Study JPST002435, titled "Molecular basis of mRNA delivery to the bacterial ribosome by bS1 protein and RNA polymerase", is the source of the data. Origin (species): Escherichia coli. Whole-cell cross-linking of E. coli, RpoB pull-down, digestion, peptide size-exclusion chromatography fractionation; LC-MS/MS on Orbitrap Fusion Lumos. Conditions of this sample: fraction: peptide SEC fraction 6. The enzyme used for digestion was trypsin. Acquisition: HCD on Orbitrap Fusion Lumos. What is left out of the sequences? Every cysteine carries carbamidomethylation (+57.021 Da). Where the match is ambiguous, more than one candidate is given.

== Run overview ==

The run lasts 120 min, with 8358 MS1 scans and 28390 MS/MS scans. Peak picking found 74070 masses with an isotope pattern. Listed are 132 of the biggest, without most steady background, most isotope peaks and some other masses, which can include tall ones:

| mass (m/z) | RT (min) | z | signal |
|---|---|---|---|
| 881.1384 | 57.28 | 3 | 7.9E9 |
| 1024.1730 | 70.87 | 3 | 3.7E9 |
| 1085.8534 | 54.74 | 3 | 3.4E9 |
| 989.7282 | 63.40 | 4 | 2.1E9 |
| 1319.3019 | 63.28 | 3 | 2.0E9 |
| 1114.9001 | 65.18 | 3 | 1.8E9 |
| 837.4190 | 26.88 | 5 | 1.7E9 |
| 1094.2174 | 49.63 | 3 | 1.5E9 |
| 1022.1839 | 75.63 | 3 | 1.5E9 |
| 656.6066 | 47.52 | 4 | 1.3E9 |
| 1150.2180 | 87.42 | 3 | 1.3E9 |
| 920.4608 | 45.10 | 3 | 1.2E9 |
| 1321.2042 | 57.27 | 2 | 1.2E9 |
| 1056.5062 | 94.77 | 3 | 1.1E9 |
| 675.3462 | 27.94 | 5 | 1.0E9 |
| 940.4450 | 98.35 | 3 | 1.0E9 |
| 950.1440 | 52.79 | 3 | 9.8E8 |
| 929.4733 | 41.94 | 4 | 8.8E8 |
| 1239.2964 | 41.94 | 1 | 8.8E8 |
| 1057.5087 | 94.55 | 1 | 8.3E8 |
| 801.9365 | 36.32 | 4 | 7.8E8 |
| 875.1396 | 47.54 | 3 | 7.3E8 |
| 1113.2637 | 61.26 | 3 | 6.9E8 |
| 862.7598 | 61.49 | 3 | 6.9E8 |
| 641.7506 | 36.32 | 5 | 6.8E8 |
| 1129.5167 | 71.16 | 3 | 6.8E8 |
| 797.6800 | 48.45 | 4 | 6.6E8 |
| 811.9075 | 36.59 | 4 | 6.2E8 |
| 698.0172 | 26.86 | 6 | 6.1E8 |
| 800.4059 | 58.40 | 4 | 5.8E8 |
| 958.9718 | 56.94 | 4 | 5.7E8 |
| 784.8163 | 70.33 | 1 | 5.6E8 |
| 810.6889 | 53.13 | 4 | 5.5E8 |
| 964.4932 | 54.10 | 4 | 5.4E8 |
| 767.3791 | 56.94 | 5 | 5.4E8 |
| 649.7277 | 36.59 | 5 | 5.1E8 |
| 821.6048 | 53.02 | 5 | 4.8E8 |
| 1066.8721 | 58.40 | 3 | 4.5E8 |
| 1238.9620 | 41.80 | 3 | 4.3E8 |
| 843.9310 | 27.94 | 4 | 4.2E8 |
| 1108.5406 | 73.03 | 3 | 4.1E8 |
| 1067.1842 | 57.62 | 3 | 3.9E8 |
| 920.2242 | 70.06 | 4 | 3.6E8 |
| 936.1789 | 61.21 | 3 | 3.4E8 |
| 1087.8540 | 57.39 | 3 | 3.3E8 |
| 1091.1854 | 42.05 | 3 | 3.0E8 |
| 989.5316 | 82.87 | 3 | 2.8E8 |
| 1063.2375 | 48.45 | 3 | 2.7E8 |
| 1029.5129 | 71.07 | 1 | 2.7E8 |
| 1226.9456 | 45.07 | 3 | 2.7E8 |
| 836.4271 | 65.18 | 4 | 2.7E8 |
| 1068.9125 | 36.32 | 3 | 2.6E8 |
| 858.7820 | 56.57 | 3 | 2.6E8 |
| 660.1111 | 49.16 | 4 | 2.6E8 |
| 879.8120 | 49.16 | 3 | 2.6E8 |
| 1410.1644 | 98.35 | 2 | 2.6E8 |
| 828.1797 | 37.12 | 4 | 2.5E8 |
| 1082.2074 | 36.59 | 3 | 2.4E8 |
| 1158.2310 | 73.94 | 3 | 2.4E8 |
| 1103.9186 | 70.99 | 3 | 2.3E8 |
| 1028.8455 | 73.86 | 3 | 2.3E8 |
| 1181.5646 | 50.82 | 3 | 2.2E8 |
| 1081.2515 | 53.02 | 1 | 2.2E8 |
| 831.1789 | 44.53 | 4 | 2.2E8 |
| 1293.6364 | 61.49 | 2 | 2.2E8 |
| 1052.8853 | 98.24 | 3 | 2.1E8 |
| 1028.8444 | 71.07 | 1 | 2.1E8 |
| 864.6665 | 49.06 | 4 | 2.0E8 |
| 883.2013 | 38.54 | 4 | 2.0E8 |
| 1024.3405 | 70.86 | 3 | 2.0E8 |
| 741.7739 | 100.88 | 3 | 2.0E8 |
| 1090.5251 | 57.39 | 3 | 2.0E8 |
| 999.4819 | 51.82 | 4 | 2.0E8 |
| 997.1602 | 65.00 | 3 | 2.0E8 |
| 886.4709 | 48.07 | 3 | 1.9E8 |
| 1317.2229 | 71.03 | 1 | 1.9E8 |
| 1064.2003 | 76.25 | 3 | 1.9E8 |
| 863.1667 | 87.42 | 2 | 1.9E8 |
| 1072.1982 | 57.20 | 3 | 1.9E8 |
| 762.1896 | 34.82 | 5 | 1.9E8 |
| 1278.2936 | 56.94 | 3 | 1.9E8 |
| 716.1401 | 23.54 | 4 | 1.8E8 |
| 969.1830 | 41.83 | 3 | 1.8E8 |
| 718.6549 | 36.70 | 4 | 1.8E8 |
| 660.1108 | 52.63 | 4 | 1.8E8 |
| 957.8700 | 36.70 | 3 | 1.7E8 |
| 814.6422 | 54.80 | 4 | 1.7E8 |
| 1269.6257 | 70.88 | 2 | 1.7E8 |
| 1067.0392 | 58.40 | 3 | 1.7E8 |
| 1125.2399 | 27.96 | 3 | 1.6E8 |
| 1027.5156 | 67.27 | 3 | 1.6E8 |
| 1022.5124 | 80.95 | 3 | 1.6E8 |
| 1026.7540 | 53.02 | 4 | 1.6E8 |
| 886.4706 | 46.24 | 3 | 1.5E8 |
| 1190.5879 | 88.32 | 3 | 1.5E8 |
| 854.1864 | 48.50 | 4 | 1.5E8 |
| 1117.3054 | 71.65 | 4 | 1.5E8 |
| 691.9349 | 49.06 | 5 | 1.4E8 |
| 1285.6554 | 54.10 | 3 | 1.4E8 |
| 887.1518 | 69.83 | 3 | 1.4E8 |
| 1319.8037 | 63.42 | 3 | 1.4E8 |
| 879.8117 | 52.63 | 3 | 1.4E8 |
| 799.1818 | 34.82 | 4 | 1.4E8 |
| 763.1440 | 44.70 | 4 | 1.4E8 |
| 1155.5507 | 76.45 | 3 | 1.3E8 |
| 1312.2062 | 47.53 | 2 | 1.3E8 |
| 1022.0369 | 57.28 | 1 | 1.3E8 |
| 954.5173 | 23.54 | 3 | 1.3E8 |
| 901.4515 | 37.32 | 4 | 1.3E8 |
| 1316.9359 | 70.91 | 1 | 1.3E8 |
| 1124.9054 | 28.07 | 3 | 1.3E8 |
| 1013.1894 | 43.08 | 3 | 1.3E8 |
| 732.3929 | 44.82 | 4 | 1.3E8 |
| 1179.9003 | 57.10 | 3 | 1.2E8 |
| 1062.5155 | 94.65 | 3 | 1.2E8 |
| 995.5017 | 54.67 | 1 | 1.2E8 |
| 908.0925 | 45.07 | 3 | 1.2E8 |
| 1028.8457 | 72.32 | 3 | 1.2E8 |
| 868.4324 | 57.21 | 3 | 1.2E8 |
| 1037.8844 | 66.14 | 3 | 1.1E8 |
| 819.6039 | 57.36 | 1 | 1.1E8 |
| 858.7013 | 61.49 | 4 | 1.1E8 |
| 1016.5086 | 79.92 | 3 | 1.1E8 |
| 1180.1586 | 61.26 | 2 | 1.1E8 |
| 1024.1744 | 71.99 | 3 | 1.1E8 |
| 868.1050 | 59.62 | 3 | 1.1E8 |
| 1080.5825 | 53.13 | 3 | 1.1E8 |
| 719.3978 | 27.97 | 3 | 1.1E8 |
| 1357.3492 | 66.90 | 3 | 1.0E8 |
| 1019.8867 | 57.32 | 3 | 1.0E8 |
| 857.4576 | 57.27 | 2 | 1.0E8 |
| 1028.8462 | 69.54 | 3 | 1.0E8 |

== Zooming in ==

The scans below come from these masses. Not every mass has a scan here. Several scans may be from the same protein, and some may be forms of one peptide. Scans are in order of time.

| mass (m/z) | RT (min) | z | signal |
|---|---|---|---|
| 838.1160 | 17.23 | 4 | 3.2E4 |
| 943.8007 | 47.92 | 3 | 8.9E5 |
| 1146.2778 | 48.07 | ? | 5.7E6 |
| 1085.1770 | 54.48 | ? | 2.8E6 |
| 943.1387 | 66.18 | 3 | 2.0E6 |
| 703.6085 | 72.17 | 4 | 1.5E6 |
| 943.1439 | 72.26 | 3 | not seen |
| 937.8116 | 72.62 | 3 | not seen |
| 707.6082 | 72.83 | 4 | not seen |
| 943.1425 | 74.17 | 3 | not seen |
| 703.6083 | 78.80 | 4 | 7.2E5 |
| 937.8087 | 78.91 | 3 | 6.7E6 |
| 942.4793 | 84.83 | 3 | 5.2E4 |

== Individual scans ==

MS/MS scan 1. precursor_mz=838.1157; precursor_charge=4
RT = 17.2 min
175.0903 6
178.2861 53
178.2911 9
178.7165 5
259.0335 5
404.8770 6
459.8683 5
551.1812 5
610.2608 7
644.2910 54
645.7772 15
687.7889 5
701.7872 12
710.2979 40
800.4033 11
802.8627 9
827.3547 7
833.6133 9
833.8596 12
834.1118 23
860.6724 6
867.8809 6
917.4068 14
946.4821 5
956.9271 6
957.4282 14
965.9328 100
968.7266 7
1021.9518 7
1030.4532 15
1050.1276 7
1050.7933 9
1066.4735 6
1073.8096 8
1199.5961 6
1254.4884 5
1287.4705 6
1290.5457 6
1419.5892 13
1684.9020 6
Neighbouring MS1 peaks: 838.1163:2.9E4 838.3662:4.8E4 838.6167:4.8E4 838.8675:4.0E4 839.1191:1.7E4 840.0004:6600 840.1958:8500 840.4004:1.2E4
Assigned peaks: 800.4033 -> y7, 1199.5961 -> y10 +YHV, 917.4068 -> y16++, 965.9328 -> y17++ +P, 644.2910 -> y17+++, 1030.4532 -> y18++ +E, 610.2608 -> b10++, 1290.5457 -> b11 +A, 645.7772 -> b11++, 1419.5892 -> b12 +E, 710.2979 -> b12++, 956.9271 -> y17-H2O++, 957.4282 -> y17-NH3++, 701.7872 -> b12-NH3++, 175.0903 -> a2, 833.6133 -> precursor-H2O++++, 833.8596 -> precursor-NH3++++, 834.1118 -> precursor-NH3++++ M+1
What it could be:
1. MAEENKWTDNAEPTEDSSDYHVTTSQHAR - low, 60%

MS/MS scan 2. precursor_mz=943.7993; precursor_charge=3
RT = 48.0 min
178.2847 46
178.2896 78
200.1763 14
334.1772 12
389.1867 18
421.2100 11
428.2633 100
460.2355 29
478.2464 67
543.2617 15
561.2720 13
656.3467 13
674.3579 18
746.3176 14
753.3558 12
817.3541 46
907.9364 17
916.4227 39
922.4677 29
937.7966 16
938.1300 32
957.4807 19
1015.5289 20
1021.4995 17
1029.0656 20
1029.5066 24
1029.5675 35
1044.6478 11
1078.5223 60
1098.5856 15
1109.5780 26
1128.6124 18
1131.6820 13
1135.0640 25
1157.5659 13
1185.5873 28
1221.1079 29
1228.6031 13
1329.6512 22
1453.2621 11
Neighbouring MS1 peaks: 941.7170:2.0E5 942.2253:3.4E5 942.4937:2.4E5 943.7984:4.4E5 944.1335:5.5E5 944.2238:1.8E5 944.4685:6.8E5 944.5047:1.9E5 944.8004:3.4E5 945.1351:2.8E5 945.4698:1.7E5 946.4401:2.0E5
Assigned peaks: 746.3176 -> y6, 817.3541 -> y7 +A, 916.4227 -> y8 +V, 1029.5066 -> y9 +L, 1157.5659 -> y10 +Q, 1228.6031 -> y11 +A, 1329.6512 -> y12 +T, 907.9364 -> y16++, 1021.4995 -> y18++ +QV, 1078.5223 -> y19++ +N, 1135.0640 -> y20++ +I, 1185.5873 -> y21++ +T, 1221.1079 -> y22++ +A, 389.1867 -> b4, 561.2720 -> b6 +AT, 674.3579 -> b7 +I, 1015.5289 -> b10 +NQV, 1128.6124 -> b11 +I, 753.3558 -> y7-CH4SO, 543.2617 -> b6-H2O, 656.3467 -> b7-H2O, 922.4677 -> precursor-CH4SO+++, 937.7966 -> precursor-H2O+++, 938.1300 -> precursor-NH3+++
What it could be:
1. LGAM(ox)ATINQVIDQETAQLVAEEM(ox)GHK - very high, 99%

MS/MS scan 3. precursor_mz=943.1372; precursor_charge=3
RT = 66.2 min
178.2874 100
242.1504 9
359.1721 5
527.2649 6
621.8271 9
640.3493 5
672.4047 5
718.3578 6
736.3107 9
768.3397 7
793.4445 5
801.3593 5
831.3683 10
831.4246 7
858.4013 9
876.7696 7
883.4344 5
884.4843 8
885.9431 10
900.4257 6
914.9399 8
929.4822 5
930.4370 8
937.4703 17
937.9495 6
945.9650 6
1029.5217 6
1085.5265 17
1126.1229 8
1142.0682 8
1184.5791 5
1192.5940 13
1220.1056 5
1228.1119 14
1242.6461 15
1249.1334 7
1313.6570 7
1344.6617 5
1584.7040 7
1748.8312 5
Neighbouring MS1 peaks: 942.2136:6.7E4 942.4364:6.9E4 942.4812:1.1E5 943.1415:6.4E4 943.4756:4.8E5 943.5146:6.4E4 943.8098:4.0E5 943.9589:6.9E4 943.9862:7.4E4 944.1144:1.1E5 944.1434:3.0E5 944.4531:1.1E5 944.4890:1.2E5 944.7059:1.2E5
Assigned peaks: 831.3683 -> y7, 930.4370 -> y8 +V, 858.4013 -> y15++, 914.9399 -> y16++ +I, 1085.5265 -> y19++ +NQV, 1142.0682 -> y20++ +I, 1192.5940 -> y21++ +T, 1228.1119 -> y22++ +A, 242.1504 -> b3 +LGA, 527.2649 -> b6-H2O, 640.3493 -> b7-H2O, 883.4344 -> b9-NH3, 937.4703 -> precursor-NH3+++
What it could be:
1. LGAMATINQVIDQETAQLVAE(me)EM(ox)GHK - very low, 20%
2. LGAMATINQVIDQETAQLVAEE(me)M(ox)GHK - very low, 20%

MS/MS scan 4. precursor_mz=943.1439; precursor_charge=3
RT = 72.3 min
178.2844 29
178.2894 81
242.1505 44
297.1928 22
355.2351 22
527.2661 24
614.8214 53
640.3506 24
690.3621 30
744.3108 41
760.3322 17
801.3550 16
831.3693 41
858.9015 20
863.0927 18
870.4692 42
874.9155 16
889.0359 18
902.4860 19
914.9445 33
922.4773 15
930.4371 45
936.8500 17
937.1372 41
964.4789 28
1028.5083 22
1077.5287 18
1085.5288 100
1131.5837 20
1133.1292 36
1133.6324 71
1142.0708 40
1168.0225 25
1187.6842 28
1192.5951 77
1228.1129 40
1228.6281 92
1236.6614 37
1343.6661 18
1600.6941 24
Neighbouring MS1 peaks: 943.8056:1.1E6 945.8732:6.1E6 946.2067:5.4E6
Assigned peaks: 760.3322 -> y6, 831.3693 -> y7 +A, 930.4371 -> y8 +V, 1343.6661 -> y12, 914.9445 -> y16++, 964.4789 -> y17++ +V, 1028.5083 -> y18++ +Q, 1085.5288 -> y19++ +N, 1142.0708 -> y20++ +I, 1192.5951 -> y21++ +T, 1228.1129 -> y22++ +A, 242.1505 -> b3 +LGA, 527.2661 -> b6-H2O, 640.3506 -> b7-H2O, 937.1372 -> precursor-H2O+++
What it could be:
1. LGAMATINQVIDQETAQLVAE(me)EM(ox)GHK - very low, 20%
2. LGAMATINQVIDQETAQLVAEE(me)M(ox)GHK - very low, 20%

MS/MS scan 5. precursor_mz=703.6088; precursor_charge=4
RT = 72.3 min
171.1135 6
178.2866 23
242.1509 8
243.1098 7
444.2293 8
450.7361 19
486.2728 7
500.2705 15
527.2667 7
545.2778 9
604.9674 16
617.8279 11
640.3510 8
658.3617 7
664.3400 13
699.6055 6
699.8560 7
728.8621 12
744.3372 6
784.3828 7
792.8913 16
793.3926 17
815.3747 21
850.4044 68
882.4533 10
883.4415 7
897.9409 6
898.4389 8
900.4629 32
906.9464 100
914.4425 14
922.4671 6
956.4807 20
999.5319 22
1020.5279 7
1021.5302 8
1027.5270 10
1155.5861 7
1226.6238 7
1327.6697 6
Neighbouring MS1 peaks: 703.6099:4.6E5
Assigned peaks: 744.3372 -> y6, 815.3747 -> y7 +A, 914.4425 -> y8 +V, 1027.5270 -> y9 +L, 1155.5861 -> y10 +Q, 1226.6238 -> y11 +A, 1327.6697 -> y12 +T, 664.3400 -> y12++, 728.8621 -> y13++ +E, 792.8913 -> y14++ +Q, 850.4044 -> y15++ +D, 906.9464 -> y16++ +I, 604.9674 -> y16+++, 956.4807 -> y17++ +V, 171.1135 -> b2 +LG, 242.1509 -> b3 +A, 444.2293 -> b5 +MA, 545.2778 -> b6 +T, 658.3617 -> b7 +I, 900.4629 -> b9 +NQ, 999.5319 -> b10 +V, 784.3828 -> y14-NH3++, 897.9409 -> y16-H2O++, 898.4389 -> y16-NH3++, 527.2667 -> b6-H2O, 640.3510 -> b7-H2O, 882.4533 -> b9-H2O, 883.4415 -> b9-NH3, 243.1098 -> internal NQ, 793.3926 -> y14++ M+1
What it could be:
1. LGAMATINQVIDQETAQLVAE(me)EMGHK - low, 40%
2. LGAMATINQVIDQETAQLVAEE(me)MGHK - low, 40%

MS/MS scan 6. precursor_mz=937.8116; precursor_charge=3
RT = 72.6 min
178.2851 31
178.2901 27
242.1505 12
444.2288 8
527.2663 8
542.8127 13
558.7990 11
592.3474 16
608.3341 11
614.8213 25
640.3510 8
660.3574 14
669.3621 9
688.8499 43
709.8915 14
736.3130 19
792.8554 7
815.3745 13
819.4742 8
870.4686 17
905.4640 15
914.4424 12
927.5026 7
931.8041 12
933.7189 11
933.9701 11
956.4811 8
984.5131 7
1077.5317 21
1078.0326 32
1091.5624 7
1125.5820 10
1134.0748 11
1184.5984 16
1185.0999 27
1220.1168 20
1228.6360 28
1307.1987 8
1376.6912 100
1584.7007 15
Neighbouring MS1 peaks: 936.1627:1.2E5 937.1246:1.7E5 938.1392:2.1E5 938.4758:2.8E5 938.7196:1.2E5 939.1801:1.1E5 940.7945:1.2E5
Assigned peaks: 815.3745 -> y7, 914.4424 -> y8 +V, 956.4811 -> y17++, 1077.5317 -> y19++ +NQ, 1134.0748 -> y20++ +I, 1184.5984 -> y21++ +T, 1220.1168 -> y22++ +A, 242.1505 -> b3 +LGA, 444.2288 -> b5 +MA, 527.2663 -> b6-H2O, 640.3510 -> b7-H2O, 931.8041 -> precursor-H2O+++, 1078.0326 -> y19++ M+1, 1185.0999 -> y21++ M+1
What it could be:
1. LGAMATINQVIDQETAQLVAE(me)EMGHK - very low, 20%
2. LGAMATINQVIDQETAQLVAEE(me)MGHK - very low, 20%

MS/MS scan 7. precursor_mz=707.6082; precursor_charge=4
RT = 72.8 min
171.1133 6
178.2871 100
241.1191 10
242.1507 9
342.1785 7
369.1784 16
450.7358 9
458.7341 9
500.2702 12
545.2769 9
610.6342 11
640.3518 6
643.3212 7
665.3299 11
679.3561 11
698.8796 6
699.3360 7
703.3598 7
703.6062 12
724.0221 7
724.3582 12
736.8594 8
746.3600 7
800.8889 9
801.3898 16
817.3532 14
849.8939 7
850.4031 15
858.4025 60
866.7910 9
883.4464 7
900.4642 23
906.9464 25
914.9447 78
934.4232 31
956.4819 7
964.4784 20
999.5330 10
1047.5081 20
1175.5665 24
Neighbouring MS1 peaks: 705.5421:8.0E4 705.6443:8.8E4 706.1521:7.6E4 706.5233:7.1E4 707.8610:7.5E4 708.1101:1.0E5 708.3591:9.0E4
Assigned peaks: 817.3532 -> y7, 665.3299 -> y12++, 736.8594 -> y13++ +E(me), 800.8889 -> y14++ +Q, 858.4025 -> y15++ +D, 914.9447 -> y16++ +I, 964.4784 -> y17++ +V, 643.3212 -> y17+++, 724.0221 -> y19+++ +NQ, 171.1133 -> b2 +LG, 242.1507 -> b3 +A, 545.2769 -> b6 +MAT, 900.4642 -> b9 +INQ, 999.5330 -> b10 +V, 849.8939 -> y15-NH3++, 640.3518 -> b7-H2O, 342.1785 -> internal NQV, 724.3582 -> y19+++ M+1, 801.3898 -> y14++ M+1
What it could be:
1. LGAMATINQVIDQE(me)TAQLVAEEM(ox)GHK - low, 40%

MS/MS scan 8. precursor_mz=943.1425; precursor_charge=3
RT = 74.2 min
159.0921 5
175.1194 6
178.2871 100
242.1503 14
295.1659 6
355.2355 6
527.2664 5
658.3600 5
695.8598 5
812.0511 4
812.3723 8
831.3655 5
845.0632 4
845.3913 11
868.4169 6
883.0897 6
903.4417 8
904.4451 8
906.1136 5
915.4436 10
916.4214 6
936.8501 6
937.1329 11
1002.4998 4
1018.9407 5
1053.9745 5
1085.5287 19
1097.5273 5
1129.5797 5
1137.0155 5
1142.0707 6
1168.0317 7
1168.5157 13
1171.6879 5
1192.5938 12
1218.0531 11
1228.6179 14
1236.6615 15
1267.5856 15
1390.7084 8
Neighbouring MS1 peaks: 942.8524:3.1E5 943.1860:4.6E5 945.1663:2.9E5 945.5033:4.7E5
Assigned peaks: -
What it could be: none found

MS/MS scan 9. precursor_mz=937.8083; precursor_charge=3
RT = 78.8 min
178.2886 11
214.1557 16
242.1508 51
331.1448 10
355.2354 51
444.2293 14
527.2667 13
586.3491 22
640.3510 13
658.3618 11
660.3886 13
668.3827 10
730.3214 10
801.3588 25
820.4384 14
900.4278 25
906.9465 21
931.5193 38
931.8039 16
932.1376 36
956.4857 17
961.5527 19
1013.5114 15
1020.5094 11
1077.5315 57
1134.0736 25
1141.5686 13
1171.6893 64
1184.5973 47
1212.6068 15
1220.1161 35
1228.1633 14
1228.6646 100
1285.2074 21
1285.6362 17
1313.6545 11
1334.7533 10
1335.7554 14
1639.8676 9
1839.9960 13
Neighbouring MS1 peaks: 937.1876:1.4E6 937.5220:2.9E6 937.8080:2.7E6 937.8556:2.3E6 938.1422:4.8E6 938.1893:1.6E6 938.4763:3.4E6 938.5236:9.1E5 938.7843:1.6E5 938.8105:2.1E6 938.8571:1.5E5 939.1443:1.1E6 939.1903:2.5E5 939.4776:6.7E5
Assigned peaks: 730.3214 -> y6, 801.3588 -> y7 +A, 900.4278 -> y8 +V, 1013.5114 -> y9 +L, 1141.5686 -> y10 +Q, 1212.6068 -> y11 +A, 1313.6545 -> y12 +T, 906.9465 -> y16++, 956.4857 -> y17++ +V, 1020.5094 -> y18++ +Q, 1077.5315 -> y19++ +N, 1134.0736 -> y20++ +I, 1184.5973 -> y21++ +T, 1220.1161 -> y22++ +A, 1285.6362 -> y23++ +M, 242.1508 -> b3 +LGA, 444.2293 -> b5 +MA, 658.3618 -> b7 +TI, 527.2667 -> b6-H2O, 640.3510 -> b7-H2O, 214.1557 -> a3, 931.8039 -> precursor-H2O+++, 932.1376 -> precursor-NH3+++, 331.1448 -> internal GAMA
What it could be:
1. LGAMATINQVIDQE(me)TAQLVAEEMGHK - low, 60%
2. LGAMATINQVID(me)QETAQLVAEEMGHK - very low, 25%

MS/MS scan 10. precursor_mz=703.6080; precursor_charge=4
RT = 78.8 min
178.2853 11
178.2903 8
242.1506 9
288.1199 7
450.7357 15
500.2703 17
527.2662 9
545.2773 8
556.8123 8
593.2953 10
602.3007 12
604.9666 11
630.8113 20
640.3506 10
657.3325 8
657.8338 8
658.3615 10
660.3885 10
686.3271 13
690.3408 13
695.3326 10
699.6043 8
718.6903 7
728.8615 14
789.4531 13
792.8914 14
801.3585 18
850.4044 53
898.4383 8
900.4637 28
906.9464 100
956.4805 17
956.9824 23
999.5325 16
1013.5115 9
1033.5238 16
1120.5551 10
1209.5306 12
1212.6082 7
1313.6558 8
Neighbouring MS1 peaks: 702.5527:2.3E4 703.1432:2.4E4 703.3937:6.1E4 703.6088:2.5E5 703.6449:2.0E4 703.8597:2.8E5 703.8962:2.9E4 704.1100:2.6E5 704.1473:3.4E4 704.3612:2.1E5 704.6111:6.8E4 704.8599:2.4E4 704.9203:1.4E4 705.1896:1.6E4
Assigned peaks: 801.3585 -> y7, 1013.5115 -> y9 +LV, 1212.6082 -> y11 +AQ, 1313.6558 -> y12 +T, 657.3325 -> y12++, 728.8615 -> y13++ +E(me), 792.8914 -> y14++ +Q, 850.4044 -> y15++ +D, 906.9464 -> y16++ +I, 604.9666 -> y16+++, 956.4805 -> y17++ +V, 718.6903 -> y19+++ +NQ, 242.1506 -> b3 +LGA, 545.2773 -> b6 +MAT, 658.3615 -> b7 +I, 900.4637 -> b9 +NQ, 999.5325 -> b10 +V, 898.4383 -> y16-NH3++, 527.2662 -> b6-H2O, 640.3506 -> b7-H2O, 657.8338 -> y12++ M+1, 956.9824 -> y17++ M+1
What it could be:
1. LGAMATINQVIDQE(me)TAQLVAEEMGHK - low, 40%

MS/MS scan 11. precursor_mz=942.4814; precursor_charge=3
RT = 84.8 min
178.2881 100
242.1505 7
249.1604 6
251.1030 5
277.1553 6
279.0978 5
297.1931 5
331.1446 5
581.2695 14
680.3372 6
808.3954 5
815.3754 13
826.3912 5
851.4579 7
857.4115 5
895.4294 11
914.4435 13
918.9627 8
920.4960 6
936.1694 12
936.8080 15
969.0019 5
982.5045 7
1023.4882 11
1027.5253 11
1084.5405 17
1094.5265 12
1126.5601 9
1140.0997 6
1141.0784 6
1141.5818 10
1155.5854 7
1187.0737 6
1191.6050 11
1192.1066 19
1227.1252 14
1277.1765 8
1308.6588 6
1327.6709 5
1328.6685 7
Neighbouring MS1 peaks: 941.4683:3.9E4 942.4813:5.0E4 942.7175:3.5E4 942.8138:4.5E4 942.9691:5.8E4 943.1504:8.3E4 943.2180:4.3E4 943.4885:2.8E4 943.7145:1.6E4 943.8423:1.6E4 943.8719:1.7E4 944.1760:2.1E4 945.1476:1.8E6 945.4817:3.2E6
Assigned peaks: 815.3754 -> y7, 914.4435 -> y8 +V, 1027.5253 -> y9 +L, 1155.5854 -> y10 +Q, 1327.6709 -> y12 +TA, 857.4115 -> y15++ +DQE(me), 1084.5405 -> y19++, 1141.0784 -> y20++ +I, 1191.6050 -> y21++ +T, 1227.1252 -> y22++ +A, 242.1505 -> b3 +LGA, 982.5045 -> b10-NH3, 936.8080 -> precursor-NH3+++, 331.1446 -> internal GAMA, 1141.5818 -> y20++ M+1, 1192.1066 -> y21++ M+1, 1328.6685 -> y12 M+1
What it could be:
1. LGAMATINQVIDQE(me)TAQLVAE(me)EMGHK - very low, 15%
2. LGAMATINQVIDQE(me)TAQLVAEE(me)MGHK - very low, 15%
3. LGAMATINQVID(me)QETAQLVAE(me)EMGHK - very low, 5%
4. LGAMATINQVID(me)QETAQLVAEE(me)MGHK - very low, 5%

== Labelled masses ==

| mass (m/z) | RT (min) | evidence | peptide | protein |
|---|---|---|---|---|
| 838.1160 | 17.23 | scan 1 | MAEENKWTDNAEPTEDSSDYHVTTSQHAR (uncertain) | infB, if the peptide is right |
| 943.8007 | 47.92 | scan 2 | LGAM(ox)ATINQVIDQETAQLVAEEM(ox)GHK | infB |
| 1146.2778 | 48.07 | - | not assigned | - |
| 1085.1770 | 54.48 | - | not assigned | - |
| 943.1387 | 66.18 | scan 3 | LGAMATINQVIDQETAQLVAE(me)EM(ox)GHK (only a guess) | infB, if the peptide is right |
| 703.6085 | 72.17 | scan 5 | LGAMATINQVIDQETAQLVAE(me)EMGHK (site uncertain) | infB |
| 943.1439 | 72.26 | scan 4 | LGAMATINQVIDQETAQLVAE(me)EM(ox)GHK (only a guess) | infB, if the peptide is right |
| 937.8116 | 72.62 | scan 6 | LGAMATINQVIDQETAQLVAE(me)EMGHK (only a guess) | infB, if the peptide is right |
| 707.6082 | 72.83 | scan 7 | LGAMATINQVIDQE(me)TAQLVAEEM(ox)GHK (only a guess) | infB, if the peptide is right |
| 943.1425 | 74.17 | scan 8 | not assigned | - |
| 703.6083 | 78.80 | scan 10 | LGAMATINQVIDQE(me)TAQLVAEEMGHK (only a guess) | infB, if the peptide is right |
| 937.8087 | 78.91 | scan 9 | LGAMATINQVIDQE(me)TAQLVAEEMGHK (site uncertain) | infB |
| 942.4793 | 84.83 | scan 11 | LGAMATINQVIDQE(me)TAQLVAE(me)EMGHK (only a guess) | infB, if the peptide is right |